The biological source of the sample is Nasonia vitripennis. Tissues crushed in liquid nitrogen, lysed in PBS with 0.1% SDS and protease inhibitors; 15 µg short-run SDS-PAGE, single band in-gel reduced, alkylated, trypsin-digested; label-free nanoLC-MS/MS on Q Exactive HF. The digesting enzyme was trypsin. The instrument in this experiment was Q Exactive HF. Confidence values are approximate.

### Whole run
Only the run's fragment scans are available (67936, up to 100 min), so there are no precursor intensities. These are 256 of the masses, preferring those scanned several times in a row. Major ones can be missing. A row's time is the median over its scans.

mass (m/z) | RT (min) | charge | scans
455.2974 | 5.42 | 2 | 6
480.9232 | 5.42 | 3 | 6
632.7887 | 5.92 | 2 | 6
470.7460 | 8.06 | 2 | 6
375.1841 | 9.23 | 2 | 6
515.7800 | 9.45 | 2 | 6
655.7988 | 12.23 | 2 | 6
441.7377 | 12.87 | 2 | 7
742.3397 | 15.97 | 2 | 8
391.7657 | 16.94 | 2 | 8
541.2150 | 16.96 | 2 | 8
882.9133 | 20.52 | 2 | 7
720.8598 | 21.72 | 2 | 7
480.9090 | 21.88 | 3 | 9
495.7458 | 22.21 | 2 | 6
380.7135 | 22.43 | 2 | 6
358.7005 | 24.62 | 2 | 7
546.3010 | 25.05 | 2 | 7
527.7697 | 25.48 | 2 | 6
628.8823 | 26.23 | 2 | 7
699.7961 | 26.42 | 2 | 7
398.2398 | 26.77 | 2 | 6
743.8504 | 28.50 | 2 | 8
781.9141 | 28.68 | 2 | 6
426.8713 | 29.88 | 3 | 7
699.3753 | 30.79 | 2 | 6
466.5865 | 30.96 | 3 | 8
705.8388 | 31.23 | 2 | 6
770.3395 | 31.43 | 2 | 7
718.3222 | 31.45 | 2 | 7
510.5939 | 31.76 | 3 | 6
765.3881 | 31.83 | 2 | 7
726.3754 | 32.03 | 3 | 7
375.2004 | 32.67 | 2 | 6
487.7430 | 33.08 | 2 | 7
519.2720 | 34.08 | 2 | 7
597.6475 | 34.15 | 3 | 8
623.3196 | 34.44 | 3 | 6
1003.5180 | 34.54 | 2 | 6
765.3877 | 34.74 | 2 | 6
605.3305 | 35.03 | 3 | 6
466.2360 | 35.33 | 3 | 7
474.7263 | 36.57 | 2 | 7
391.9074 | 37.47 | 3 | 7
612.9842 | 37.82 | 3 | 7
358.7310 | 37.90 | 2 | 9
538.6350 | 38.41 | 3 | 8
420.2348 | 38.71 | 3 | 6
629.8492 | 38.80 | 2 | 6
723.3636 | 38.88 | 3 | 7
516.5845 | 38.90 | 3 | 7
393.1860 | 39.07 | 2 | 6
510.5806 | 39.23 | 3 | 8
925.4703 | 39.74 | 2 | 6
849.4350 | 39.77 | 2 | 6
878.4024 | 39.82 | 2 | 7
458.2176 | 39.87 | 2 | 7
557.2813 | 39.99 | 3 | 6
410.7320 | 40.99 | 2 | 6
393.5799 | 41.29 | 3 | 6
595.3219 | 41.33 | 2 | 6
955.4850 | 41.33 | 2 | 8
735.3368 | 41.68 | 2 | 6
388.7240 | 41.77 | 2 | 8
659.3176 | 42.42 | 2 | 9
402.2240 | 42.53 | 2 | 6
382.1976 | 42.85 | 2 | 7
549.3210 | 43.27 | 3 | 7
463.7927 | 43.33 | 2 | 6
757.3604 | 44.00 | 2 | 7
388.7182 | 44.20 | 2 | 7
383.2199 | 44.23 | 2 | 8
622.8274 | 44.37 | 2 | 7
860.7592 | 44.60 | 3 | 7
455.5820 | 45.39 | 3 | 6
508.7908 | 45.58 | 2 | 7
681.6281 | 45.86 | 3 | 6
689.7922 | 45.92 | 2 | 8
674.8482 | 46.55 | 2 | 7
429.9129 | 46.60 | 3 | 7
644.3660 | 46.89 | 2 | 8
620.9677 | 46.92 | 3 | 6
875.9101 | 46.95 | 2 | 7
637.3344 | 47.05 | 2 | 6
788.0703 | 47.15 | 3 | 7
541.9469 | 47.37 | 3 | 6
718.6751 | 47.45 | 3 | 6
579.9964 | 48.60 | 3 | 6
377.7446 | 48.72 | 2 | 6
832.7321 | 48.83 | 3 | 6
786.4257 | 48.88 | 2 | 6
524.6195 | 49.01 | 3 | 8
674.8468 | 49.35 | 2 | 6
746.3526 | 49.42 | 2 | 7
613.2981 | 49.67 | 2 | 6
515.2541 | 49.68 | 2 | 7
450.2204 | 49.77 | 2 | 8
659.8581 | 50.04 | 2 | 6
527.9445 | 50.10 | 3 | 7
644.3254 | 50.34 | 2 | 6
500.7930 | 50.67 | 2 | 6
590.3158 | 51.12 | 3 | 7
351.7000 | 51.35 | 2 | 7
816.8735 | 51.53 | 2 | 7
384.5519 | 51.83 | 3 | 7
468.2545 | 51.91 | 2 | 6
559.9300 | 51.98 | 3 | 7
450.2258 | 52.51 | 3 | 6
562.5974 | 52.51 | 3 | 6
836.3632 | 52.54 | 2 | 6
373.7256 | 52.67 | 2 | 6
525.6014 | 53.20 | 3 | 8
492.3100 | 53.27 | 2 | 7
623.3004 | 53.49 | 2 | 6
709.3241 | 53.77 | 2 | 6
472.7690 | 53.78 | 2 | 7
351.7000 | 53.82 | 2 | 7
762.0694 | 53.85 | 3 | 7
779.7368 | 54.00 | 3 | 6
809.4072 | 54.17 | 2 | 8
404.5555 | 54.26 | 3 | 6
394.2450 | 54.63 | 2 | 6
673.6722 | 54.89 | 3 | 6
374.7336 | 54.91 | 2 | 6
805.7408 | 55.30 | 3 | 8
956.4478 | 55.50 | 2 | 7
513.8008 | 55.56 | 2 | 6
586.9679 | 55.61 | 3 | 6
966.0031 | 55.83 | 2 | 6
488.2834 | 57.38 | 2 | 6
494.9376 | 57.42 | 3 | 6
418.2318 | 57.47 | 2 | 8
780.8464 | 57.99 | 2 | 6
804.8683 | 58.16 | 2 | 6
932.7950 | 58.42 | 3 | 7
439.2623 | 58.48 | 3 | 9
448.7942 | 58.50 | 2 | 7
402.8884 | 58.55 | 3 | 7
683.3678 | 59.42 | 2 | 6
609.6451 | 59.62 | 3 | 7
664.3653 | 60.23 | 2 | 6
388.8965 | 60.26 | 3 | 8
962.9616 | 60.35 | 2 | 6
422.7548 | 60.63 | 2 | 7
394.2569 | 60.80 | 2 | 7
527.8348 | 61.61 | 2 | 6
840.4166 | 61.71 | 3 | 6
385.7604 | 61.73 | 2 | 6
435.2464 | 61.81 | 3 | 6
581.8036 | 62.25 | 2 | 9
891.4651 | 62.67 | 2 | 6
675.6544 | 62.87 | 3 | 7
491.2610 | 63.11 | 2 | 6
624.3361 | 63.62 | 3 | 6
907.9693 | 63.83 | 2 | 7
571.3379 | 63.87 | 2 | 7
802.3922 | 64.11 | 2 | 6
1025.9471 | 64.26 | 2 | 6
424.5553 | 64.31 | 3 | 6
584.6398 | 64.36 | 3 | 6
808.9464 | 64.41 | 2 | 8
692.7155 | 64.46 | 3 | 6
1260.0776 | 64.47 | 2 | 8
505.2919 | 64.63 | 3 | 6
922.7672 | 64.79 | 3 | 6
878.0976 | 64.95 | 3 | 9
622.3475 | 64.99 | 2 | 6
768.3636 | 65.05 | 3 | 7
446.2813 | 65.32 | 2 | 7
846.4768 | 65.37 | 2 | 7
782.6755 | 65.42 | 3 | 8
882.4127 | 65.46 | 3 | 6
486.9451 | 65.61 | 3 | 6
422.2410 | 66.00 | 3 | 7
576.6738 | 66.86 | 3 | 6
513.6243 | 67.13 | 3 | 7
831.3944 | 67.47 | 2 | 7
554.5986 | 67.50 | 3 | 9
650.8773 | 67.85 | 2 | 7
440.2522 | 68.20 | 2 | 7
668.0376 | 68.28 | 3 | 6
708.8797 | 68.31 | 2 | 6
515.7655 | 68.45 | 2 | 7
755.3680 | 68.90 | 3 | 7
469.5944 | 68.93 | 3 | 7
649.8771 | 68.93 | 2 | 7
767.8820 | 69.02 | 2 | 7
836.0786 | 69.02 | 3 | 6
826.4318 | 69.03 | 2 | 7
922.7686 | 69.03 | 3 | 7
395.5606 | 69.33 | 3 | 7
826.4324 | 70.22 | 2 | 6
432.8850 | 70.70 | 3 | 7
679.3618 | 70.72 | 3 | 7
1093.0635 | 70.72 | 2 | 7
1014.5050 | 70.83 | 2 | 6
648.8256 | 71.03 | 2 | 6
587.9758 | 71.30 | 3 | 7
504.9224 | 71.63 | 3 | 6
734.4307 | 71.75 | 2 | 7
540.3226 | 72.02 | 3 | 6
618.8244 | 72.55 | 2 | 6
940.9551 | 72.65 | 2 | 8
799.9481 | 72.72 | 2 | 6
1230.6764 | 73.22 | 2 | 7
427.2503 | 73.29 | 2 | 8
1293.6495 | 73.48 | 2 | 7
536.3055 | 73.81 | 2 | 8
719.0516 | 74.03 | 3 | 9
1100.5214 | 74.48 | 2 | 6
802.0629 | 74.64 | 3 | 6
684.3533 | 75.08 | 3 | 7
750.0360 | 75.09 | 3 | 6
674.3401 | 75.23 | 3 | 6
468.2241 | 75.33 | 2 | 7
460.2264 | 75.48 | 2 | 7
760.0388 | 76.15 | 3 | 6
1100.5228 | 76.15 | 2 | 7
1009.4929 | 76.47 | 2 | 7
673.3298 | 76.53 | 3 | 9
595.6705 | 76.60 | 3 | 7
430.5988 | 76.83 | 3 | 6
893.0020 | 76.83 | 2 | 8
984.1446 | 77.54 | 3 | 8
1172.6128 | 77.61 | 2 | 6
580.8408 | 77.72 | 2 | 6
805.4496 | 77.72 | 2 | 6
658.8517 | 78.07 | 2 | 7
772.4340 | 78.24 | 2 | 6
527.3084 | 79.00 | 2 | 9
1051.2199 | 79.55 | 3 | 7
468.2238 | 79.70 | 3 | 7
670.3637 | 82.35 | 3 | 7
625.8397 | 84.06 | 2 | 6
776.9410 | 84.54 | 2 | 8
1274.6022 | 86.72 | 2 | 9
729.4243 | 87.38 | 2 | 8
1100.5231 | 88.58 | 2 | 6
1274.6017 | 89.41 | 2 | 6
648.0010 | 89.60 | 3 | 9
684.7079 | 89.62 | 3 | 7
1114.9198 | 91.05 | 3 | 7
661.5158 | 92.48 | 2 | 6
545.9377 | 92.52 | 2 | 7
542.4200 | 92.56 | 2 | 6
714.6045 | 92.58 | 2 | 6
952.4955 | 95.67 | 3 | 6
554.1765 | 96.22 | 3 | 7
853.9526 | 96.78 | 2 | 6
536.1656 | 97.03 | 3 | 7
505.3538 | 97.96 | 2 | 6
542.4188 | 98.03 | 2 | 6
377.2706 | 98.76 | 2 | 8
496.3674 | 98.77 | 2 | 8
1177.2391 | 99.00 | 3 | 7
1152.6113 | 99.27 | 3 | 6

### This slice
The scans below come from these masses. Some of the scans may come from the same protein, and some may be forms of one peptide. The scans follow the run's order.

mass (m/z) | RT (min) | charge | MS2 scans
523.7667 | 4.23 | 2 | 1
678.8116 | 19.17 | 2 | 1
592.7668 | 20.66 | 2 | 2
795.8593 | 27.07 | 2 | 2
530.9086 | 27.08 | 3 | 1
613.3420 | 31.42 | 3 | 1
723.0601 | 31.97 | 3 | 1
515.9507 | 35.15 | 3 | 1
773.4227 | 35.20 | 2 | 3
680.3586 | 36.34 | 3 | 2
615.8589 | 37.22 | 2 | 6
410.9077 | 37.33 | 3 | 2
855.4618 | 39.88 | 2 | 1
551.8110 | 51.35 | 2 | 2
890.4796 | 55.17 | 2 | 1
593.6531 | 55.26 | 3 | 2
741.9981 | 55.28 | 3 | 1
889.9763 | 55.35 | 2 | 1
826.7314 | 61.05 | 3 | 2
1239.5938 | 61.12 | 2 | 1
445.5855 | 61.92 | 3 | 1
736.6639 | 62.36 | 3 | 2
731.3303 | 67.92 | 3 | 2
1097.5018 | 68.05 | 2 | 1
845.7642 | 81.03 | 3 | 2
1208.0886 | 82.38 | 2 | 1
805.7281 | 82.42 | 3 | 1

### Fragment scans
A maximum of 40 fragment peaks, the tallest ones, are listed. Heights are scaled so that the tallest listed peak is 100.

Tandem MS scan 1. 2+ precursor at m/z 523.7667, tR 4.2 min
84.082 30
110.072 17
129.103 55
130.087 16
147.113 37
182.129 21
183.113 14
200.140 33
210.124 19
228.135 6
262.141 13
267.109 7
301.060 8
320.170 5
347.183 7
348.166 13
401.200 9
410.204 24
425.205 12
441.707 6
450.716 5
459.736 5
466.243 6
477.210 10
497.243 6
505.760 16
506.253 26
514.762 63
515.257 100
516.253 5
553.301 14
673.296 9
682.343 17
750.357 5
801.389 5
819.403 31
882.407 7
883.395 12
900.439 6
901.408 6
Peak annotations: y1 +K = 147.113, y2 +D = 262.141, y3 +Y = 425.205, y4 +K = 553.301, y5 +E = 682.343, y6 +H = 819.403, y6++ = 410.204, y7++ +V = 459.736, b2 +QV = 228.135, b7++ = 450.716, y1-H2O = 129.103, y1-NH3 = 130.087, y6-H2O = 801.389, y6-H2O++ = 401.200, b2-H2O = 210.124, b3-H2O = 347.183, b3-NH3 = 348.166, b4-NH3 = 477.210, b7-H2O = 882.407, b7-NH3 = 883.395, b7-H2O++ = 441.707, a2 = 200.140, p-H2O++ = 514.762, p-NH3++ = 515.257, int. HE = 267.109, imm(K-NH3) = 84.082, imm(H) = 110.072
Best hit: QVHEKYDK (99%)
From: 2-oxoglutarate dehydrogenase complex component E1 (A0A7M7QUE5)

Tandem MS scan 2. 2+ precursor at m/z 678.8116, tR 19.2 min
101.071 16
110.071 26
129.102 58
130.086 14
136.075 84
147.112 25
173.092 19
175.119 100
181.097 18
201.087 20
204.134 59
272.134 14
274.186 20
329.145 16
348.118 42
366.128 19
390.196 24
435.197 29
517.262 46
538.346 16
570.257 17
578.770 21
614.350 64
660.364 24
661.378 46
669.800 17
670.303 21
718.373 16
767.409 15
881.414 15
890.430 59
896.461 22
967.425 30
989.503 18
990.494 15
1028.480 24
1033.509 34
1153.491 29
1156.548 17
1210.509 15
Peak annotations: y1 +K = 147.112, y2 +G = 204.134, y4 +GE = 390.196, y8 = 881.414, y9 +F = 1028.480, y10 +Q = 1156.548, y10++ = 578.770, b2 +AE = 201.087, b3 +Q = 329.145, b8 = 967.425, b10 +GE = 1153.491, b11 +G = 1210.509, y1-H2O = 129.102, y1-NH3 = 130.086, y10-NH3++ = 570.257, a2 = 173.092, p-H2O++ = 669.800, p-NH3++ = 670.303, imm(Q) = 101.071, imm(Y) = 136.075
Best hit: AEQFYRGDGEGK (99%)
From: 2-oxoglutarate dehydrogenase complex component E1 (A0A7M7QUE5)

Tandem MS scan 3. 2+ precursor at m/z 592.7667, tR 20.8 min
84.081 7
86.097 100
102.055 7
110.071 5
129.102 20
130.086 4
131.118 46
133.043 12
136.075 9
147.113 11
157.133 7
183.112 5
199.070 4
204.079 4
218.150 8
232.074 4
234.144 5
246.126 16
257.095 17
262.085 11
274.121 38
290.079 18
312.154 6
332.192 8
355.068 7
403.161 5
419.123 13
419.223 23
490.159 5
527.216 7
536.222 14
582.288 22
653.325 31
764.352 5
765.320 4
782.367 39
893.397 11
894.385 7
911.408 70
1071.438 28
Peak annotations: y1 +K = 147.113, y2 +A = 218.150, y3 +N = 332.192, y4 +S = 419.223, y5 +Y = 582.288, y6 +A = 653.325, y7 +E = 782.367, y8 +E = 911.408, y9 +C(cam) = 1071.438, y9++ = 536.222, b2 +IC(cam) = 274.121, b3 +E = 403.161, y1-H2O = 129.102, y1-NH3 = 130.086, y7-H2O = 764.352, y8-H2O = 893.397, y8-NH3 = 894.385, y9-H2O++ = 527.216, a2 = 246.126, int. C(cam)E-CO = 262.085, int. C(cam)E = 290.079, int. C(cam)EE = 419.123, int. C(cam)EEA = 490.159, imm(K-NH3) = 84.081, imm(L/I) = 86.097, imm(E) = 102.055, imm(C(cam)) = 133.043, imm(Y) = 136.075
Best hit: IC(cam)EEAYSNAK (99%)
From: 2-oxoglutarate dehydrogenase complex component E1 (A0A7M7QUE5)

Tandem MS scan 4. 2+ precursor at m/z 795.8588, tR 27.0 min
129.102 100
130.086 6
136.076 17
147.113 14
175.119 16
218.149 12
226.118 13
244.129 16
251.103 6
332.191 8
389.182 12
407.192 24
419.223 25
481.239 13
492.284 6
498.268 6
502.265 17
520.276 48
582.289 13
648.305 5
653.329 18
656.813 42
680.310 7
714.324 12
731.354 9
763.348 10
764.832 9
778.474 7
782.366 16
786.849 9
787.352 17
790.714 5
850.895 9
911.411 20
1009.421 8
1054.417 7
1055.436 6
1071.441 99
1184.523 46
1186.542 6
Compared with scan 3, this peptide measures about 406.18 Da heavier. Recurring here: scan 3's y2, y3, y4, y5, y6, y7, y8 and y9. Shifted by that mass: that scan's b2 to 680.310 (b5 here).
Peak annotations: y1 +K = 147.113, y2 +A = 218.149, y3 +N = 332.191, y4 +S = 419.223, y5 +Y = 582.289, y6 +A = 653.329, y7 +E = 782.366, y8 +E = 911.411, y9 +C(cam) = 1071.441, y10 +I = 1184.523, y11++ +K = 656.813, y12++ +D = 714.324, b3 +YDK = 407.192, b4 +I = 520.276, b5 +C(cam) = 680.310, b8 +EEA = 1009.421, y1-H2O = 129.102, y1-NH3 = 130.086, y9-NH3 = 1054.417, y11-NH3++ = 648.305, b3-H2O = 389.182, b4-H2O = 502.265, a2 = 251.103, a4 = 492.284, p-H2O++ = 786.849, p-NH3++ = 787.352, int. DK = 244.129, imm(Y) = 136.076
Best hit: YDKIC(cam)EEAYSNAK (99%)
From: 2-oxoglutarate dehydrogenase complex component E1 (A0A7M7QUE5)

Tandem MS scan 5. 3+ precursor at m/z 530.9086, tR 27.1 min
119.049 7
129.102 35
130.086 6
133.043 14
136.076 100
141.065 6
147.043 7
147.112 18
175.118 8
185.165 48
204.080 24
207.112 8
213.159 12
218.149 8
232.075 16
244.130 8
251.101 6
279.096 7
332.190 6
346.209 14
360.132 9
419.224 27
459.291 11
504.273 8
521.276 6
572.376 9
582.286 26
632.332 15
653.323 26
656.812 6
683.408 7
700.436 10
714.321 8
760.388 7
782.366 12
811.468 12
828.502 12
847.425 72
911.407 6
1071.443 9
The same neutral mass as scan 4, at another charge and at about the same time. Shared peaks include that scan's y4, y5, y6, y7, y8, y9, y11++ and y12++.
Peak annotations: y1 +K = 147.112, y2 +A = 218.149, y3 +N = 332.190, y4 +S = 419.224, y5 +Y = 582.286, y6 +A = 653.323, y7 +E = 782.366, y8 +E = 911.407, y9 +C(cam) = 1071.443, y11++ +KI = 656.812, y12++ +D = 714.321, b2 +YD = 279.096, y1-H2O = 129.102, y1-NH3 = 130.086, a2 = 251.101, int. DK = 244.130, imm(C(cam)) = 133.043, imm(Y) = 136.076
Best hit: YDKIC(cam)EEAYSNAK (99%)
From: 2-oxoglutarate dehydrogenase complex component E1 (A0A7M7QUE5)
Likely also present: VISQQSLER [z=2] - y1 = 175.118, b2 = 213.159, y4 = 504.273, y5 = 632.332, y6 = 760.388, y7 = 847.425

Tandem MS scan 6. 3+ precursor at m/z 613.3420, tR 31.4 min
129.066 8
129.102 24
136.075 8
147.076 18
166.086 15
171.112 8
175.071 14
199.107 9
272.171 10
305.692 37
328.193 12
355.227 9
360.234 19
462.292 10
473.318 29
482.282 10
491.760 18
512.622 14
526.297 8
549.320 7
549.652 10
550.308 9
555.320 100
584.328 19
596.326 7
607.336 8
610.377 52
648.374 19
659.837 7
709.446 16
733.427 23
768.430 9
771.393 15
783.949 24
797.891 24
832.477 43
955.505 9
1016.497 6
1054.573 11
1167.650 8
Peak annotations: y3 +GRK = 360.234, y4 +I = 473.318, y5 +H = 610.377, y5++ = 305.692, y6 +V = 709.446, y6++ = 355.227, y8++ +TL = 462.292, y10 +ED = 1167.650, y10++ = 584.328, y11++ +K = 648.374, y13++ +GI = 733.427, y14++ +T = 783.949, y15++ +P = 832.477, y15+++ = 555.320, b2 +SS = 175.071, b10 = 1016.497, y1-H2O = 129.102, a2 = 147.076, p-H2O+++ = 607.336, int. GI = 171.112, int. PT = 199.107
Best hit: SSPTGIKEDTLVHIGRK (99%)
From: 2-oxoglutarate dehydrogenase complex component E1 (A0A7M7QUE5)

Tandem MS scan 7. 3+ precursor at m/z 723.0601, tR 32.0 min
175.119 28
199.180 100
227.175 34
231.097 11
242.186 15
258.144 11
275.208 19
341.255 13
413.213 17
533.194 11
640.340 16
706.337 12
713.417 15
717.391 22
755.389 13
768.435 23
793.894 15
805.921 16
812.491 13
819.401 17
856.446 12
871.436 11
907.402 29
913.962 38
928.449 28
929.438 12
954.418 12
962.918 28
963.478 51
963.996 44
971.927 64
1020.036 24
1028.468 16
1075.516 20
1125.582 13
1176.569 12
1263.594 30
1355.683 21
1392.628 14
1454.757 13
Peak annotations: y3 +HEK = 413.213, y5 +QV = 640.340, y6 +K = 768.435, y9 +EEV = 1125.582, y11 +TE = 1355.683, y12 +V = 1454.757, y14++ +GV = 805.921, y16++ +SE = 913.962, y17++ +V = 963.478, y18++ +L = 1020.036, b2 +KL = 242.186, b3 +V = 341.255, b7 = 713.417, b8 +V = 812.491, y2-H2O = 258.144, p-NH3+++ = 717.391
Best hit: KLVSEGVVTEEEVKQVHEK (99%)
From: 2-oxoglutarate dehydrogenase complex component E1 (A0A7M7QUE5)
Likely also present: IIEGSNYESTFGTNEHDKK [z=3] - b2 = 227.175, y2 = 275.208, y8 = 928.449, y9 = 1075.516, y10 = 1176.569, y11 = 1263.594, y12 = 1392.628

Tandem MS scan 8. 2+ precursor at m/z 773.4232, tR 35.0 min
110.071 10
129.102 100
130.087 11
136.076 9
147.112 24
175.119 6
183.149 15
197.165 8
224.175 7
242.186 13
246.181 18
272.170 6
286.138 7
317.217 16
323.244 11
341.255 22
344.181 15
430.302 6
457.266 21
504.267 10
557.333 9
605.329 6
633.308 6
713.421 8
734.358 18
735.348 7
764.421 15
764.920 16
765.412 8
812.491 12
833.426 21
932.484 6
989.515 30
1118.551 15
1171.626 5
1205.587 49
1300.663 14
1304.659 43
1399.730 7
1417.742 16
Against scan 7, the neutral mass is about 621.33 Da lighter. The peaks in common include scan 7's b2, b3, b7 and b8. Shifted by that mass: that scan's y6 to 147.112 (y1 here), y9 to 504.267 (y4 here), y11 to 734.358 (y6 here), y12 to 833.426 (y7 here).
Peak annotations: y1 +K = 147.112, y2 +V = 246.181, y4 +EE = 504.267, y5 +E = 633.308, y6 +T = 734.358, y7 +V = 833.426, y8 +V = 932.484, y9 +G = 989.515, y10 +E = 1118.551, y11 +S = 1205.587, y12 +V = 1304.659, y13 +L = 1417.742, b2 +KL = 242.186, b3 +V = 341.255, b5 +SE = 557.333, b7 +GV = 713.421, b8 +V = 812.491, b9++ +T = 457.266, b11 +EE = 1171.626, b12 +E = 1300.663, b13 +V = 1399.730, y1-H2O = 129.102, y1-NH3 = 130.087, b2-H2O = 224.175, b3-H2O = 323.244, p-H2O++ = 764.421, int. EGV = 286.138, p-H2O++ iso1 = 764.920
Best hit: KLVSEGVVTEEEVK (99%)
From: 2-oxoglutarate dehydrogenase complex component E1 (A0A7M7QUE5)

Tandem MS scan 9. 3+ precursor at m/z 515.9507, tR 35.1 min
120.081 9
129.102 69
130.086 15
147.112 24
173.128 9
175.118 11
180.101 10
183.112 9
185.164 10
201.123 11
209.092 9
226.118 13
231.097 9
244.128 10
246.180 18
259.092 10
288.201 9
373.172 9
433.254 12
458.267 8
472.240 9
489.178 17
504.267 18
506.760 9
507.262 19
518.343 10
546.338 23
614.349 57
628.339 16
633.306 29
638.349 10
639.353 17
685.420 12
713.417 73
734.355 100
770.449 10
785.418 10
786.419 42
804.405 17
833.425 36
Same neutral mass as scan 8, in a different charge state and at about the same time. Recurring here: that scan's b7, y1, y2, y4, y5, y6 and y7.
Peak annotations: y1 +K = 147.112, y2 +V = 246.180, y4 +EE = 504.267, y5 +E = 633.306, y6 +T = 734.355, y7 +V = 833.425, b6 = 614.349, b7 +V = 713.417, y1-H2O = 129.102, y1-NH3 = 130.086, a7 = 685.420, int. VT-CO = 173.128, int. VT-H2O = 183.112, int. VT = 201.123, int. TE = 231.097, int. EE = 259.092, int. VSEG = 373.172, int. TEEE = 489.178
Best hit: KLVSEGVVTEEEVK (99%)
From: 2-oxoglutarate dehydrogenase complex component E1 (A0A7M7QUE5)

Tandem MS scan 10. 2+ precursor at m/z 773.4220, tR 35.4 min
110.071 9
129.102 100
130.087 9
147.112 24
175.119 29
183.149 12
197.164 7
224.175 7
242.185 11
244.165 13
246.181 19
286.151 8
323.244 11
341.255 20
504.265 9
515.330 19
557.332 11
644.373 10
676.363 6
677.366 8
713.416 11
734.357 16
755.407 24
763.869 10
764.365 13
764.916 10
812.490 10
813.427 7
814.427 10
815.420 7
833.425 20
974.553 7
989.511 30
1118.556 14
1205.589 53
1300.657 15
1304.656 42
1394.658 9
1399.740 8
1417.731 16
Same neutral mass as scan 9, in a different charge state and at about the same time. The peaks in common include that scan's b7, y1, y2, y4, y6 and y7.
Peak annotations: y1 +K = 147.112, y2 +V = 246.181, y4 +EE = 504.265, y6 +TE = 734.357, y7 +V = 833.425, y9 +GV = 989.511, y10 +E = 1118.556, y11 +S = 1205.589, y12 +V = 1304.656, y13 +L = 1417.731, b2 +KL = 242.185, b3 +V = 341.255, b5 +SE = 557.332, b7 +GV = 713.416, b8 +V = 812.490, b12 = 1300.657, b13 +V = 1399.740, y1-H2O = 129.102, y1-NH3 = 130.087, y7-H2O = 815.420, b2-H2O = 224.175, b3-H2O = 323.244, p-NH3++ = 764.916
Best hit: KLVSEGVVTEEEVK (99%)
From: 2-oxoglutarate dehydrogenase complex component E1 (A0A7M7QUE5)

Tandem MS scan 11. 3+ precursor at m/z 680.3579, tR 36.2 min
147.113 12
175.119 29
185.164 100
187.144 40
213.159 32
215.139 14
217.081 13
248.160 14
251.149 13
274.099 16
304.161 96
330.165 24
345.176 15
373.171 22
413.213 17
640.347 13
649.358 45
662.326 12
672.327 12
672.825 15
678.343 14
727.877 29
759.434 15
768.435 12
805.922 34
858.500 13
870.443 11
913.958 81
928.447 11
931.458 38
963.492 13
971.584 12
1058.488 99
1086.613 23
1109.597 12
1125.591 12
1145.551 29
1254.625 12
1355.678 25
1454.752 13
Relative to scan 7, this peptide measures about 128.11 Da lighter. The peaks in common include that scan's y3, y6, y9, y11, y12, y14++, y16++ and y17++.
Peak annotations: y1 +K = 147.113, y3 +HE = 413.213, y6 +KQV = 768.435, y9 +EEV = 1125.591, y10 +E = 1254.625, y11 +T = 1355.678, y11++ = 678.343, y12 +V = 1454.752, y12++ = 727.877, y14++ +GV = 805.922, y15++ +E = 870.443, y16++ +S = 913.958, y17++ +V = 963.492, b2 +LV = 213.159, a2 = 185.164, int. SE = 217.081, int. VTE = 330.165, int. VSEG = 373.171
Best hit: LVSEGVVTEEEVKQVHEK (99%)
From: 2-oxoglutarate dehydrogenase complex component E1 (A0A7M7QUE5)

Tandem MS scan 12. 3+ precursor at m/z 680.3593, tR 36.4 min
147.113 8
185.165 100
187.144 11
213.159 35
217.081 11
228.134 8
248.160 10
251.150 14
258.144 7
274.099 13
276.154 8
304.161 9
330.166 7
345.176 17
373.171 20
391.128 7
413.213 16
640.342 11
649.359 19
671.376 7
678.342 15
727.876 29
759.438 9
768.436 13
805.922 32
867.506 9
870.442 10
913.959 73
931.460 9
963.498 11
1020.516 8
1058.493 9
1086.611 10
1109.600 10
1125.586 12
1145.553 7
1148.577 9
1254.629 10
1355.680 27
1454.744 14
Same precursor as scan 11 and at about the same time. Recurring here: that scan's y11, y11++, y12, y12++, y14++, y15++, y16++ and y17++.
Peak annotations: y1 +K = 147.113, y2 +E = 276.154, y3 +H = 413.213, y5 +QV = 640.342, y6 +K = 768.436, y7 +V = 867.506, y9 +EE = 1125.586, y10 +E = 1254.629, y11 +T = 1355.680, y11++ = 678.342, y12 +V = 1454.744, y12++ = 727.876, y14++ +GV = 805.922, y15++ +E = 870.442, y16++ +S = 913.959, y17++ +V = 963.498, b2 +LV = 213.159, y2-H2O = 258.144, a2 = 185.165, int. SE = 217.081, int. QV = 228.134, int. VTE = 330.166, int. VSEG = 373.171
Best hit: LVSEGVVTEEEVKQVHEK (99%)
From: 2-oxoglutarate dehydrogenase complex component E1 (A0A7M7QUE5)

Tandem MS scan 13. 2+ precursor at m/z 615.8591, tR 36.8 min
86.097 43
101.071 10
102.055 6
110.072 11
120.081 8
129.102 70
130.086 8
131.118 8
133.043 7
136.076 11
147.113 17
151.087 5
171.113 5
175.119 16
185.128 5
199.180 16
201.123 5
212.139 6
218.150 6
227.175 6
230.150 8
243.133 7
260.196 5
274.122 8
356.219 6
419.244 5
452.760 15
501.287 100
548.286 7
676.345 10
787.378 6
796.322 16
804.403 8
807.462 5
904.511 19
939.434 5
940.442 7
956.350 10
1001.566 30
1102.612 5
Peak annotations: y1 +K = 147.113, y2 +A = 218.150, y7 = 807.462, y8 +P = 904.511, y8++ = 452.760, y9 +P = 1001.566, y9++ = 501.287, y10 +T = 1102.612, b2 +KT = 230.150, y1-H2O = 129.102, y1-NH3 = 130.086, y2-NH3 = 201.123, b2-H2O = 212.139, int. AI = 185.128, int. IE = 243.133, int. IEL = 356.219, imm(L/I) = 86.097, imm(E) = 102.055, imm(Y) = 136.076
Best hit: KTPPAIELYAK (99%)
From: 2-oxoglutarate dehydrogenase complex component E1 (A0A7M7QUE5)
Likely also present: IIQHC(cam)GTEVQQEMLR [z=3] - y1 = 175.119, b2 = 227.175, y3 = 419.244, y4 = 548.286, y5 = 676.345, y6 = 804.403, b8 = 939.434

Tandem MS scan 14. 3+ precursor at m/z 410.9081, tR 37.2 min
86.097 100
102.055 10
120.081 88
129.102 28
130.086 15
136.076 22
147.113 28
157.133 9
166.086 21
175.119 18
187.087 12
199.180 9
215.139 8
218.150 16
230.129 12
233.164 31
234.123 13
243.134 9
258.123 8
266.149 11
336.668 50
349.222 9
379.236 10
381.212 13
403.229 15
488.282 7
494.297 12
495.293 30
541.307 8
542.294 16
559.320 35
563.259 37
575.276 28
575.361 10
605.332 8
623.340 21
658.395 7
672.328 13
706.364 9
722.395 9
Peak annotations: y1 +K = 147.113, y2 +A = 218.150, y3 +Y = 381.212, y4 +L = 494.297, y5 +E = 623.340, b5 = 495.293, y1-H2O = 129.102, y1-NH3 = 130.086, y5-H2O = 605.332, int. PPA = 266.149, int. PPAI = 379.236, imm(L/I) = 86.097, imm(E) = 102.055, imm(Y) = 136.076
Best hit: KTPPAIELYAK (99%)
From: 2-oxoglutarate dehydrogenase complex component E1 (A0A7M7QUE5)

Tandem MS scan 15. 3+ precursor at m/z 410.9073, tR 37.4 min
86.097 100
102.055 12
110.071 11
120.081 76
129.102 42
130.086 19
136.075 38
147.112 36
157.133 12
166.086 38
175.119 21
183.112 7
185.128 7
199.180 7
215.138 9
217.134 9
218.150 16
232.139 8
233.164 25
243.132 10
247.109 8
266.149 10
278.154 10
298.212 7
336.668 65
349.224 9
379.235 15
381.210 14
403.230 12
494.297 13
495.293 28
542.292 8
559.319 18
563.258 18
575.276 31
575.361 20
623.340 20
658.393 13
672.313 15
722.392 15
Same precursor as scan 14 and at about the same time. The peaks in common include that scan's b5, y1, y2, y3, y4 and y5.
Peak annotations: y1 +K = 147.112, y2 +A = 218.150, y3 +Y = 381.210, y4 +L = 494.297, y5 +E = 623.340, b5 = 495.293, y1-H2O = 129.102, y1-NH3 = 130.086, int. PPA = 266.149, int. PPAI = 379.235, imm(L/I) = 86.097, imm(E) = 102.055, imm(Y) = 136.075
Best hit: KTPPAIELYAK (99%)
From: 2-oxoglutarate dehydrogenase complex component E1 (A0A7M7QUE5)

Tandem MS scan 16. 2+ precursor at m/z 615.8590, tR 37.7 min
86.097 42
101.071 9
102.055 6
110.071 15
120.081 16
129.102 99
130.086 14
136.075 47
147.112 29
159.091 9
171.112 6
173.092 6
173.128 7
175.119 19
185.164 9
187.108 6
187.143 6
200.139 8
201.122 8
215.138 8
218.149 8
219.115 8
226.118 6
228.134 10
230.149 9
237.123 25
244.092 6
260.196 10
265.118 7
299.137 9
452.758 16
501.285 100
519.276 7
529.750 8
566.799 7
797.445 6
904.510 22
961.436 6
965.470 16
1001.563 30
Same precursor as scan 13. The peaks in common include that scan's b2, y1, y2, y8, y8++, y9 and y9++.
Peak annotations: y1 +K = 147.112, y2 +A = 218.149, y8 = 904.510, y8++ = 452.758, y9 +P = 1001.563, y9++ = 501.285, b2 +KT = 230.149, y1-H2O = 129.102, y1-NH3 = 130.086, y2-H2O = 200.139, y2-NH3 = 201.122, int. IELY = 519.276, imm(L/I) = 86.097, imm(E) = 102.055, imm(Y) = 136.075
Best hit: KTPPAIELYAK (90%)
From: 2-oxoglutarate dehydrogenase complex component E1 (A0A7M7QUE5)

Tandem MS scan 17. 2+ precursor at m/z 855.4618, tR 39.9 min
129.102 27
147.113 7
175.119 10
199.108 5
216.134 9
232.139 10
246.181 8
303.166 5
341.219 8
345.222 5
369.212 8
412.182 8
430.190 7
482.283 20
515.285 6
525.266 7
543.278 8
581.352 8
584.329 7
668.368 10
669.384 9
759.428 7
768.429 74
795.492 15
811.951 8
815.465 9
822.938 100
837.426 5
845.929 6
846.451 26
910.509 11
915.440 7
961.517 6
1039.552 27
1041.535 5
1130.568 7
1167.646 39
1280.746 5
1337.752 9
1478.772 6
Against scan 6, the neutral mass is about 128.10 Da lighter. Shifted by that mass: scan 6's y3 to 232.139 (y2 here), y4 to 345.222 (y3 here), y5 to 482.283 (y4 here), y6 to 581.352 (y5 here), y10 to 1039.552 (y9 here).
Peak annotations: y1 +R = 175.119, y2 +G = 232.139, y3 +I = 345.222, y4 +H = 482.283, y5 +V = 581.352, y7 +TL = 795.492, y8 +D = 910.509, y9 +E = 1039.552, y10 +K = 1167.646, y10++ = 584.329, y11 +I = 1280.746, y12 +G = 1337.752, y12++ = 669.384, y14++ +PT = 768.429, y15++ +S = 811.951, b5 = 430.190, b6 +I = 543.278, b9 +KED = 915.440, b14 = 1478.772, y14-H2O++ = 759.428, b5-H2O = 412.182, b6-H2O = 525.266, a6 = 515.285, p-H2O++ = 846.451, int. PT = 199.108, int. PTGI = 369.212
Best hit: SSPTGIKEDTLVHIGR (99%)
From: 2-oxoglutarate dehydrogenase complex component E1 (A0A7M7QUE5)

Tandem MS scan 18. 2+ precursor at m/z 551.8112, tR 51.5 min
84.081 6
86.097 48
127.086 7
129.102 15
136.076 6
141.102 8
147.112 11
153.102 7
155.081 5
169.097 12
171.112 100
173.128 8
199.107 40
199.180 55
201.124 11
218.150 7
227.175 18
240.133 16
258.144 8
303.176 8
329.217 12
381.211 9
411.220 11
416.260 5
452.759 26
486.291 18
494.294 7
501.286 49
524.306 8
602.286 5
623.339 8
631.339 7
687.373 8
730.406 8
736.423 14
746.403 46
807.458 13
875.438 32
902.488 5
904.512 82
Compared with scan 15, this peptide measures about 128.09 Da lighter. Recurring here: that scan's y1, y2, y3, y4 and y5.
Peak annotations: y1 +K = 147.112, y2 +A = 218.150, y3 +Y = 381.211, y4 +L = 494.294, y5 +E = 623.339, y6 +I = 736.423, y7 +A = 807.458, y8 +P = 904.512, y8++ = 452.759, y9++ +P = 501.286, b2 +TP = 199.107, y1-H2O = 129.102, y2-NH3 = 201.124, a2 = 171.112, int. PA-CO = 141.102, int. PA = 169.097, int. PAIE = 411.220, int. PAIEL = 524.306, int. PAIELY = 687.373, imm(K-NH3) = 84.081, imm(L/I) = 86.097, imm(Y) = 136.076
Best hit: TPPAIELYAK (99%)
From: 2-oxoglutarate dehydrogenase complex component E1 (A0A7M7QUE5)

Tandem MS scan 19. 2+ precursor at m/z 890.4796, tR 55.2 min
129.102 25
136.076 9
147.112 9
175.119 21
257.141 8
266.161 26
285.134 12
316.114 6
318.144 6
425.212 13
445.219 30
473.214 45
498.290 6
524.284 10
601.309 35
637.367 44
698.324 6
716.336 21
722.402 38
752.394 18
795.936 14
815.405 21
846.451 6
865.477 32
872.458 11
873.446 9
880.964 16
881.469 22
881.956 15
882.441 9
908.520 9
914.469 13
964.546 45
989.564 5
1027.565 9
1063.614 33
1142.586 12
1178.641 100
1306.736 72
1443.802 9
Peak annotations: y1 +R = 175.119, y3 +SY = 425.212, y4 +V = 524.284, y5 +I = 637.367, y6 +D = 752.394, y7 +I = 865.477, y8 +V = 964.546, y9 +V = 1063.614, y10 +D = 1178.641, y11 +K = 1306.736, y12 +H = 1443.802, y12++ = 722.402, y13++ +F = 795.936, y14++ +T = 846.451, b4 = 473.214, b5 +K = 601.309, b6 +D = 716.336, b7 +V = 815.405, b8 +V = 914.469, b9 +I = 1027.565, b10 +D = 1142.586, b3-H2O = 318.144, b6-H2O = 698.324, a4 = 445.219, p-H2O++ = 880.964, p-NH3++ = 881.469, int. FH-CO = 257.141, int. HK = 266.161, int. FH = 285.134, imm(Y) = 136.076
Best hit: STFHKDVVIDIVSYR at M+1 (99%)
From: 2-oxoglutarate dehydrogenase complex component E1 (A0A7M7QUE5)

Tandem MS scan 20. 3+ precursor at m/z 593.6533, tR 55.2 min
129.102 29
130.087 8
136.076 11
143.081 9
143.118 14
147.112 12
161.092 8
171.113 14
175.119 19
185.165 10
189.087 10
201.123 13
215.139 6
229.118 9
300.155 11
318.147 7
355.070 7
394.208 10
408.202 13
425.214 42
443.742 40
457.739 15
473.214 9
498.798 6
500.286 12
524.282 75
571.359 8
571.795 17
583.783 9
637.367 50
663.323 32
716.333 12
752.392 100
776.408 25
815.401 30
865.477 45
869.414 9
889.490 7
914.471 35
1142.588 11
Peak annotations: y1 +R = 175.119, y3 +SY = 425.214, y4 +V = 524.282, y5 +I = 637.367, y6 +D = 752.392, y7 +I = 865.477, b2 +ST = 189.087, b4 +FH = 473.214, b6 +KD = 716.333, b7 +V = 815.401, b7++ = 408.202, b8 +V = 914.471, b8++ = 457.739, b10 +ID = 1142.588, b10++ = 571.795, b3-H2O = 318.147, a2 = 161.092, int. ID-CO = 201.123, int. ID = 229.118, imm(Y) = 136.076
Best hit: STFHKDVVIDIVSYR (99%)
From: 2-oxoglutarate dehydrogenase complex component E1 (A0A7M7QUE5)

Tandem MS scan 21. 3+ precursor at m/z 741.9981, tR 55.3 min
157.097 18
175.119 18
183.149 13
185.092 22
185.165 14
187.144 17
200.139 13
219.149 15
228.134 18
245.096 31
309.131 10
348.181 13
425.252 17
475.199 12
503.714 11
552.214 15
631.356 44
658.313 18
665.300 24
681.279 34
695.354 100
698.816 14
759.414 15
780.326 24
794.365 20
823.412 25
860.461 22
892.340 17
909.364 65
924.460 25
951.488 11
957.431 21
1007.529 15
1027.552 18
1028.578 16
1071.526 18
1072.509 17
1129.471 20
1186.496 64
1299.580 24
Peak annotations: y1 +R = 175.119, y5 = 695.354, y5++ = 348.181, y6 +Q = 823.412, y7 +T = 924.460, y8 +F = 1071.526, y10++ +PM(ox) = 658.313, b3 +NGH = 309.131, b5 +NE = 552.214, b6 +I = 665.300, b7 +D = 780.326, b8 +E = 909.364, b9++ +P = 503.714, y5-CH4SO = 631.356, y6-CH4SO = 759.414, y7-CH4SO = 860.461, y8-CH4SO = 1007.529, b8-NH3 = 892.340, int. PM(ox) = 245.096
Best hit: NGHNEIDEPM(ox)FTQPLM(ox)YR (99%)
From: 2-oxoglutarate dehydrogenase complex component E1 (A0A7M7QUE5)

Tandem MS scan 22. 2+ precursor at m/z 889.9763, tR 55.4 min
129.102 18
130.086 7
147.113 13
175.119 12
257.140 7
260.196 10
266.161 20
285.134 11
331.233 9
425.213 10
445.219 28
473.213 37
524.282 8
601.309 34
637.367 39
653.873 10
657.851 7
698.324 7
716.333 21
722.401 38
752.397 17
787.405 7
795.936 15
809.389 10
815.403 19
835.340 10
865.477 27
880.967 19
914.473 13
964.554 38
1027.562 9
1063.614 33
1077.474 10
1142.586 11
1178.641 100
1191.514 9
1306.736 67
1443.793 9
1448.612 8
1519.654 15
The same neutral mass as scan 20, at another charge and at about the same time. The peaks in common include scan 20's b8, b10, y1, y3, y4, y5, y6 and y7.
Peak annotations: y1 +R = 175.119, y3 +SY = 425.213, y4 +V = 524.282, y5 +I = 637.367, y6 +D = 752.397, y7 +I = 865.477, y8 +V = 964.554, y9 +V = 1063.614, y10 +D = 1178.641, y11 +K = 1306.736, y11++ = 653.873, y12 +H = 1443.793, y12++ = 722.401, y13++ +F = 795.936, b4 = 473.213, b5 +K = 601.309, b6 +D = 716.333, b7 +V = 815.403, b8 +V = 914.473, b9 +I = 1027.562, b10 +D = 1142.586, b6-H2O = 698.324, a4 = 445.219, a7 = 787.405, p-H2O++ = 880.967, int. FH-CO = 257.140, int. HK = 266.161, int. FH = 285.134
Best hit: STFHKDVVIDIVSYR (99%)
From: 2-oxoglutarate dehydrogenase complex component E1 (A0A7M7QUE5)
Likely also present: SMMDRVDELNQEAIK [z=2] - y1 = 147.113, y2 = 260.196, y3 = 331.233, b7 = 835.340, b9 = 1077.474, b10 = 1191.514, b12 = 1448.612, b13 = 1519.654

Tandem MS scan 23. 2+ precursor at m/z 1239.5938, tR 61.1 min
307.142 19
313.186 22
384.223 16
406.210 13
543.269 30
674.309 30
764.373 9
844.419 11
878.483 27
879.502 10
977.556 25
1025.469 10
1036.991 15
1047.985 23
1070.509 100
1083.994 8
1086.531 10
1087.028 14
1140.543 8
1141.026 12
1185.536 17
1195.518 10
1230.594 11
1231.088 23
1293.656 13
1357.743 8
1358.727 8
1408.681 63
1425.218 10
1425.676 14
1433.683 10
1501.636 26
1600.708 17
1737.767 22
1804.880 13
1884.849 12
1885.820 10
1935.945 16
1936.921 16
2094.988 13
Peak annotations: y2 +C(cam)K = 307.142, y3 +V = 406.210, y4 +H = 543.269, y5 +M = 674.309, y7 +AV = 844.419, y9 +PE = 1070.509, y10 +D = 1185.536, y13 +NSD = 1501.636, y14 +V = 1600.708, y15 +H = 1737.767, y16 +F = 1884.849, y18++ +PI = 1047.985, b3 +VVN = 313.186, b4 +A = 384.223, b8 = 878.483, b9 +V = 977.556, b12 +NSD = 1293.656, b13 +D = 1408.681, b17 = 1804.880, b19++ +MH = 1036.991, b20++ +V = 1086.531, p-H2O++ = 1230.594, p-NH3++ = 1231.088, b20++ iso1 = 1087.028
Best hit: VVNAPIFHVNSDDPEAVMHVC(cam)K (99%)
From: 2-oxoglutarate dehydrogenase complex component E1 (A0A7M7QUE5)

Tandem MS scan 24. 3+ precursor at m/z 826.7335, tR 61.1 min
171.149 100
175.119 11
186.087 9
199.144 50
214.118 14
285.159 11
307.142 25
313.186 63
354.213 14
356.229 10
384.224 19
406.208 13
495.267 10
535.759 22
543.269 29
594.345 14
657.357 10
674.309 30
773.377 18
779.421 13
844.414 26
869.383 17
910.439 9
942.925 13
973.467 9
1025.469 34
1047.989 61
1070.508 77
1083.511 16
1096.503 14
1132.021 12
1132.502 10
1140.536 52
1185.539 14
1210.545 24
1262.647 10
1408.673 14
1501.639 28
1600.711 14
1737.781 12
The same neutral mass as scan 23, at another charge and at about the same time. Recurring here: scan 23's y5, y7, y9, y10, y13, y14, y15 and y18++.
Peak annotations: y2 +C(cam)K = 307.142, y3 +V = 406.208, y4 +H = 543.269, y5 +M = 674.309, y6 +V = 773.377, y7 +A = 844.414, y8 +E = 973.467, y9 +P = 1070.508, y9++ = 535.759, y10 +D = 1185.539, y13 +NSD = 1501.639, y14 +V = 1600.711, y15 +H = 1737.781, y15++ = 869.383, y16++ +F = 942.925, y18++ +PI = 1047.989, y19++ +A = 1083.511, y20++ +N = 1140.536, b2 +VV = 199.144, b3 +N = 313.186, b4 +A = 384.224, b13 = 1408.673, y20-NH3++ = 1132.021, a2 = 171.149, a4 = 356.229, int. NA = 186.087, int. VN = 214.118, int. PIFH = 495.267
Best hit: VVNAPIFHVNSDDPEAVMHVC(cam)K (99%)
From: 2-oxoglutarate dehydrogenase complex component E1 (A0A7M7QUE5)

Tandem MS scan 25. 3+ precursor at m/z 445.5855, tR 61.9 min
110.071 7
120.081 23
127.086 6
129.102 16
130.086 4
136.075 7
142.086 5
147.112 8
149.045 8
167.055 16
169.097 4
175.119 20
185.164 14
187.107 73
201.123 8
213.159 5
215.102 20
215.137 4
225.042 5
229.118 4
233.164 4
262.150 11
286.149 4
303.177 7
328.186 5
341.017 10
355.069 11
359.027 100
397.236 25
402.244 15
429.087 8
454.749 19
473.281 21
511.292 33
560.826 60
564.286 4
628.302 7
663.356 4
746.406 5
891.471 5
Peak annotations: y1 +R = 175.119, y6++ = 397.236, y7++ +D = 454.749, y8++ +I = 511.292, y9++ +V = 560.826, b2 +DV = 215.102, y4-NH3 = 564.286, y5-NH3 = 663.356, y7-NH3 = 891.471, a2 = 187.107, int. VI-CO = 185.164, int. ID-CO = 201.123, int. VI = 213.159, int. ID = 229.118, int. VID = 328.186, imm(Y) = 136.075
Best hit: DVVIDIVSYRR (99%)
From: 2-oxoglutarate dehydrogenase complex component E1 (A0A7M7QUE5)

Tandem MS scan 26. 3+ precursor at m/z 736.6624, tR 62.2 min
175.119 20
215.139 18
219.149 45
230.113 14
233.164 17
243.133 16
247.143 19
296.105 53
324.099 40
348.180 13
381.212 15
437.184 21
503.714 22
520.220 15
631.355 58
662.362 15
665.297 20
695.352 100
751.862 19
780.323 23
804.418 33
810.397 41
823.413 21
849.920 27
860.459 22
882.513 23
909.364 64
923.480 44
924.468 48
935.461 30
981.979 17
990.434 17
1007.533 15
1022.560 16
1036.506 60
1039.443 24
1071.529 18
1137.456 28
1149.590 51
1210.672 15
Relative to scan 21, this peptide measures about 16.01 Da lighter. Shared peaks include scan 21's b8, b9++, y1, y5, y5++, y6, y7 and y8.
Peak annotations: y1 +R = 175.119, y5 = 695.352, y5++ = 348.180, y6 +Q = 823.413, y7 +T = 924.468, y8 +F = 1071.529, b6 = 665.297, b7 +D = 780.323, b8 +E = 909.364, b9++ +P = 503.714, b10 +M = 1137.456, y5-CH4SO = 631.355, y7-CH4SO = 860.459, y8-CH4SO = 1007.533
Best hit: NGHNEIDEPMFTQPLM(ox)YR (90%)
From: 2-oxoglutarate dehydrogenase complex component E1 (A0A7M7QUE5)

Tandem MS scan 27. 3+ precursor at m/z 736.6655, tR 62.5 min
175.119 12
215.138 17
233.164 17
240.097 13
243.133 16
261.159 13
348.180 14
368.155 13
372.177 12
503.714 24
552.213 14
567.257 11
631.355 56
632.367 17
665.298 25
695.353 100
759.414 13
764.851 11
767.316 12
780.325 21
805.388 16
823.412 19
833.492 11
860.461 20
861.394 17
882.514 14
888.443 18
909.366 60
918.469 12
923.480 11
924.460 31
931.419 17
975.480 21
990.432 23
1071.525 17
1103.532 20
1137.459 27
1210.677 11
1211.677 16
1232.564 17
Same precursor as scan 26 and at about the same time. Recurring here: that scan's b9++, b10, y1, y5, y5++, y6, y7 and y8.
Peak annotations: y1 +R = 175.119, y5 = 695.353, y5++ = 348.180, y6 +Q = 823.412, y7 +T = 924.460, y8 +F = 1071.525, b5 = 552.213, b6 +I = 665.298, b7 +D = 780.325, b8 +E = 909.366, b9++ +P = 503.714, b10 +M = 1137.459, y5-CH4SO = 631.355, y6-CH4SO = 759.414, y7-CH4SO = 860.461, int. EI-CO = 215.138, int. EI = 243.133
Best hit: NGHNEIDEPMFTQPLM(ox)YR (99%)
From: 2-oxoglutarate dehydrogenase complex component E1 (A0A7M7QUE5)

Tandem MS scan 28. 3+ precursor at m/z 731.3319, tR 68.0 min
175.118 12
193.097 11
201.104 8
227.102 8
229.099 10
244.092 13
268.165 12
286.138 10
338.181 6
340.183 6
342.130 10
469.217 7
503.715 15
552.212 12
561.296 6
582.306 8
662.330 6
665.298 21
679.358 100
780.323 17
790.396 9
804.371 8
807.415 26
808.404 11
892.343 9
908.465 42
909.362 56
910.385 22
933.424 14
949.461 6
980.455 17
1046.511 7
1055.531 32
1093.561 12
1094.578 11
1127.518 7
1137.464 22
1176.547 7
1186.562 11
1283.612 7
Relative to scan 26, this peptide measures about 15.99 Da lighter. Shared peaks include scan 26's b6, b7, b8, b9++, b10 and y1. Moved by the same mass, divided by the ion's charge: that scan's y5 to 679.358, y5++ to 340.183, y6 to 807.415, y7 to 908.465, y8 to 1055.531.
Peak annotations: y1 +R = 175.118, y2 +Y = 338.181, y3 +M = 469.217, y4 +L = 582.306, y5 +P = 679.358, y5++ = 340.183, y6 +Q = 807.415, y7 +T = 908.465, y8 +F = 1055.531, y9 +M = 1186.562, y10 +P = 1283.612, b5 = 552.212, b6 +I = 665.298, b7 +D = 780.323, b8 +E = 909.362, b9++ +P = 503.715, b10 +M = 1137.464, y5-NH3 = 662.330, y6-NH3 = 790.396, y15-H2O++ = 933.424, b8-NH3 = 892.343, int. PM-CO = 201.104, int. EP = 227.102, int. PM = 229.099, int. NE = 244.092, int. DEP = 342.130
Best hit: NGHNEIDEPMFTQPLMYR (99%)
From: 2-oxoglutarate dehydrogenase complex component E1 (A0A7M7QUE5)

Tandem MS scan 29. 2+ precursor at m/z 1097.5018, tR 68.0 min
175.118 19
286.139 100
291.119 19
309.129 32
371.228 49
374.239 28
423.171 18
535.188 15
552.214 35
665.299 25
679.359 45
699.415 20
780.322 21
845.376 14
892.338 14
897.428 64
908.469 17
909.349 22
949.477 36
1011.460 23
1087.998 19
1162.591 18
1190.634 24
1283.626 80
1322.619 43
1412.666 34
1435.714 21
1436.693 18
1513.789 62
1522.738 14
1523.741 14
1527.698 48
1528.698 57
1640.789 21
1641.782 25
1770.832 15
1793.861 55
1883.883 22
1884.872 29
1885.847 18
Peak annotations: y1 +R = 175.118, y5 = 679.359, y7 +TQ = 908.469, y10 +PMF = 1283.626, y11 +E = 1412.666, y12 +D = 1527.698, y13 +I = 1640.789, y15 +NE = 1883.883, b3 +NGH = 309.129, b4 +N = 423.171, b5 +E = 552.214, b6 +I = 665.299, b7 +D = 780.322, b3-H2O = 291.119, b5-NH3 = 535.188, b8-NH3 = 892.338, p-NH3++ = 1087.998, y12 iso1 = 1528.698, y13 iso1 = 1641.782, y15 iso1 = 1884.872
Best hit: NGHNEIDEPMFTQPLMYR at M+2 (99%)
From: 2-oxoglutarate dehydrogenase complex component E1 (A0A7M7QUE5)

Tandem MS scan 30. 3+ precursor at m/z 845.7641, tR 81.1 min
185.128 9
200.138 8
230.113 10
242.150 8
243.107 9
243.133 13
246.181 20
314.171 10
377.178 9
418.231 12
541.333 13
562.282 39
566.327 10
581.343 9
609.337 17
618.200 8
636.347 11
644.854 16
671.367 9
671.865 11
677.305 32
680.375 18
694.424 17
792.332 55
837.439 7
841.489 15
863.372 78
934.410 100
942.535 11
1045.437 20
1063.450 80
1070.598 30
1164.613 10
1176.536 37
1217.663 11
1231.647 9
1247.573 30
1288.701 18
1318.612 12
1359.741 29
Peak annotations: y2 +VK = 246.181, y4 +GD = 418.231, y6 +GS = 562.282, y7 +D = 677.305, y8 +D = 792.332, y9 +A = 863.372, y10 +A = 934.410, y11 +E = 1063.450, y12 +L = 1176.536, y13 +A = 1247.573, y14 +A = 1318.612, b5 = 581.343, b6 +I = 694.424, b7 +F = 841.489, b8 +T = 942.535, b9 +Q = 1070.598, b10 +F = 1217.663, b10++ = 609.337, b11 +A = 1288.701, b11++ = 644.854, b12 +A = 1359.741, b12++ = 680.375, y11-H2O = 1045.437, b11-NH3++ = 636.347, b12-H2O++ = 671.367, b12-NH3++ = 671.865, int. AL = 185.128, int. TQ = 230.113, int. QI = 242.150, int. NQ = 243.107, int. LE = 243.133, int. ALE = 314.171, int. FTQ = 377.178, int. PLNQI = 566.327
Best hit: KPLNQIFTQFAALEAADDGSGDVK (99%)
From: 2-oxoglutarate dehydrogenase complex component E1 (A0A7M7QUE5)

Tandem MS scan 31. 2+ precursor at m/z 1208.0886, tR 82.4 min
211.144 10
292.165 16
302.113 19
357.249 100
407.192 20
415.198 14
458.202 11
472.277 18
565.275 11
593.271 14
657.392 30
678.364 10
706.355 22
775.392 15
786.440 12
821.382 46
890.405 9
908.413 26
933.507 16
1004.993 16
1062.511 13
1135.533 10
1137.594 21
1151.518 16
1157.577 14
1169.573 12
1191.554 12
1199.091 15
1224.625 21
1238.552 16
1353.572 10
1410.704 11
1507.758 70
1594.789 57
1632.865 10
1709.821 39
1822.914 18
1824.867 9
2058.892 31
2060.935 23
Peak annotations: y3 +PLK = 357.249, y4 +D = 472.277, y6 +GK = 657.392, y7 +E = 786.440, y8 +F = 933.507, y10 +GF = 1137.594, y11 +S = 1224.625, y12 +W = 1410.704, y13 +P = 1507.758, y14 +S = 1594.789, y15 +D = 1709.821, y16 +L = 1822.914, y17++ +W = 1004.993, y18++ +D = 1062.511, b2 +YK = 292.165, b3 +D = 407.192, b4 +W = 593.271, b5 +L = 706.355, b6 +D = 821.382, b7 +S = 908.413, b9 +PW = 1191.554, b7-H2O = 890.405, a4 = 565.275, a5 = 678.364, p-H2O++ = 1199.091, int. PL = 211.144, int. DW = 302.113, int. DWL = 415.198, int. SPWS = 458.202
Best hit: YKDWLDSPWSGFFEGKDPLK (99%)
From: 2-oxoglutarate dehydrogenase complex component E1 (A0A7M7QUE5)

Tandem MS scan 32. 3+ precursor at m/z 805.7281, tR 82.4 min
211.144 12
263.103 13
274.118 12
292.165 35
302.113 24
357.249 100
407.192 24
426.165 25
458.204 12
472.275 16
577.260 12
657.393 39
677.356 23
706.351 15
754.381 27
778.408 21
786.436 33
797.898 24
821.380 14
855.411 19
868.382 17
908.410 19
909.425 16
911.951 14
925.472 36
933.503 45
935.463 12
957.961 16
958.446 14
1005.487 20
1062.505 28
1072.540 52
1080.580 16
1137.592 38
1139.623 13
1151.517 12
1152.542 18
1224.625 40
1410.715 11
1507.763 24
Same neutral mass as scan 31, in a different charge state and at about the same time. Shared peaks include scan 31's y6, y7, y8, y10, y11, y12, y13 and y18++.
Peak annotations: y3 +PLK = 357.249, y4 +D = 472.275, y6 +GK = 657.393, y7 +E = 786.436, y8 +F = 933.503, y9 +F = 1080.580, y10 +G = 1137.592, y11 +S = 1224.625, y12 +W = 1410.715, y13 +P = 1507.763, y13++ = 754.381, y14++ +S = 797.898, y15++ +D = 855.411, y16++ +L = 911.951, y18++ +DW = 1062.505, b2 +YK = 292.165, b3 +D = 407.192, b5 +WL = 706.351, b6 +D = 821.380, b7 +S = 908.410, int. PL = 211.144, int. WS = 274.118, int. DW = 302.113, int. SPWS = 458.204
Best hit: YKDWLDSPWSGFFEGKDPLK (99%)
From: 2-oxoglutarate dehydrogenase complex component E1 (A0A7M7QUE5)

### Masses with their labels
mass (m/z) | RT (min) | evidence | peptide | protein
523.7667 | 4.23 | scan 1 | QVHEKYDK | 2-oxoglutarate dehydrogenase complex component E1 (A0A7M7QUE5)
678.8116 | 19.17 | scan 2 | AEQFYRGDGEGK | 2-oxoglutarate dehydrogenase complex component E1 (A0A7M7QUE5)
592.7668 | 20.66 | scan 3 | IC(cam)EEAYSNAK | 2-oxoglutarate dehydrogenase complex component E1 (A0A7M7QUE5)
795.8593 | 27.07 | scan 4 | YDKIC(cam)EEAYSNAK | 2-oxoglutarate dehydrogenase complex component E1 (A0A7M7QUE5)
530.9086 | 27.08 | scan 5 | YDKIC(cam)EEAYSNAK | 2-oxoglutarate dehydrogenase complex component E1 (A0A7M7QUE5)
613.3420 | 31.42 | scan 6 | SSPTGIKEDTLVHIGRK | 2-oxoglutarate dehydrogenase complex component E1 (A0A7M7QUE5)
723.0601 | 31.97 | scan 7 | KLVSEGVVTEEEVKQVHEK | 2-oxoglutarate dehydrogenase complex component E1 (A0A7M7QUE5)
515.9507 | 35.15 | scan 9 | KLVSEGVVTEEEVK | 2-oxoglutarate dehydrogenase complex component E1 (A0A7M7QUE5)
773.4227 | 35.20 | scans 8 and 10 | KLVSEGVVTEEEVK | 2-oxoglutarate dehydrogenase complex component E1 (A0A7M7QUE5)
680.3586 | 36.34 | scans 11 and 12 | LVSEGVVTEEEVKQVHEK | 2-oxoglutarate dehydrogenase complex component E1 (A0A7M7QUE5)
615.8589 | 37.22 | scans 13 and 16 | KTPPAIELYAK | 2-oxoglutarate dehydrogenase complex component E1 (A0A7M7QUE5)
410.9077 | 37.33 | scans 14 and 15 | KTPPAIELYAK | 2-oxoglutarate dehydrogenase complex component E1 (A0A7M7QUE5)
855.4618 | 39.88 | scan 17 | SSPTGIKEDTLVHIGR | 2-oxoglutarate dehydrogenase complex component E1 (A0A7M7QUE5)
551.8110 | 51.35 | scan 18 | TPPAIELYAK | 2-oxoglutarate dehydrogenase complex component E1 (A0A7M7QUE5)
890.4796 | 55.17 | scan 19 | STFHKDVVIDIVSYR at M+1 | 2-oxoglutarate dehydrogenase complex component E1 (A0A7M7QUE5)
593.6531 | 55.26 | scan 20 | STFHKDVVIDIVSYR | 2-oxoglutarate dehydrogenase complex component E1 (A0A7M7QUE5)
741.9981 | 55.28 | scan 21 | NGHNEIDEPM(ox)FTQPLM(ox)YR | 2-oxoglutarate dehydrogenase complex component E1 (A0A7M7QUE5)
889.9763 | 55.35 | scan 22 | STFHKDVVIDIVSYR | 2-oxoglutarate dehydrogenase complex component E1 (A0A7M7QUE5)
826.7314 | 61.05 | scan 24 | VVNAPIFHVNSDDPEAVMHVC(cam)K | 2-oxoglutarate dehydrogenase complex component E1 (A0A7M7QUE5)
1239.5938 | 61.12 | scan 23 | VVNAPIFHVNSDDPEAVMHVC(cam)K | 2-oxoglutarate dehydrogenase complex component E1 (A0A7M7QUE5)
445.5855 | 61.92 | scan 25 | DVVIDIVSYRR | 2-oxoglutarate dehydrogenase complex component E1 (A0A7M7QUE5)
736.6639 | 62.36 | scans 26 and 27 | NGHNEIDEPMFTQPLM(ox)YR | 2-oxoglutarate dehydrogenase complex component E1 (A0A7M7QUE5)
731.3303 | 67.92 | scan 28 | NGHNEIDEPMFTQPLMYR | 2-oxoglutarate dehydrogenase complex component E1 (A0A7M7QUE5)
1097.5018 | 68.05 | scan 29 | NGHNEIDEPMFTQPLMYR at M+2 | 2-oxoglutarate dehydrogenase complex component E1 (A0A7M7QUE5)
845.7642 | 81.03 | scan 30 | KPLNQIFTQFAALEAADDGSGDVK | 2-oxoglutarate dehydrogenase complex component E1 (A0A7M7QUE5)
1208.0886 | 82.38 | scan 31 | YKDWLDSPWSGFFEGKDPLK | 2-oxoglutarate dehydrogenase complex component E1 (A0A7M7QUE5)
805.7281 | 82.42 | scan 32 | YKDWLDSPWSGFFEGKDPLK | 2-oxoglutarate dehydrogenase complex component E1 (A0A7M7QUE5)

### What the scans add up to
- Scans 1, 2, 3, 4, 5, 6, 7, 8, 9, 10, 11, 12, 13, 14, 15, 16, 17, 18, 19, 20, 21, 22, 23, 24, 25, 26, 27, 28, 29, 30, 31 and 32: 17 peptides of 2-oxoglutarate dehydrogenase complex component E1 (A0A7M7QUE5). These scans cover residues 338-361, 403-414, 480-501, 508-541, 545-587 and 594-630 of its 1027 residues.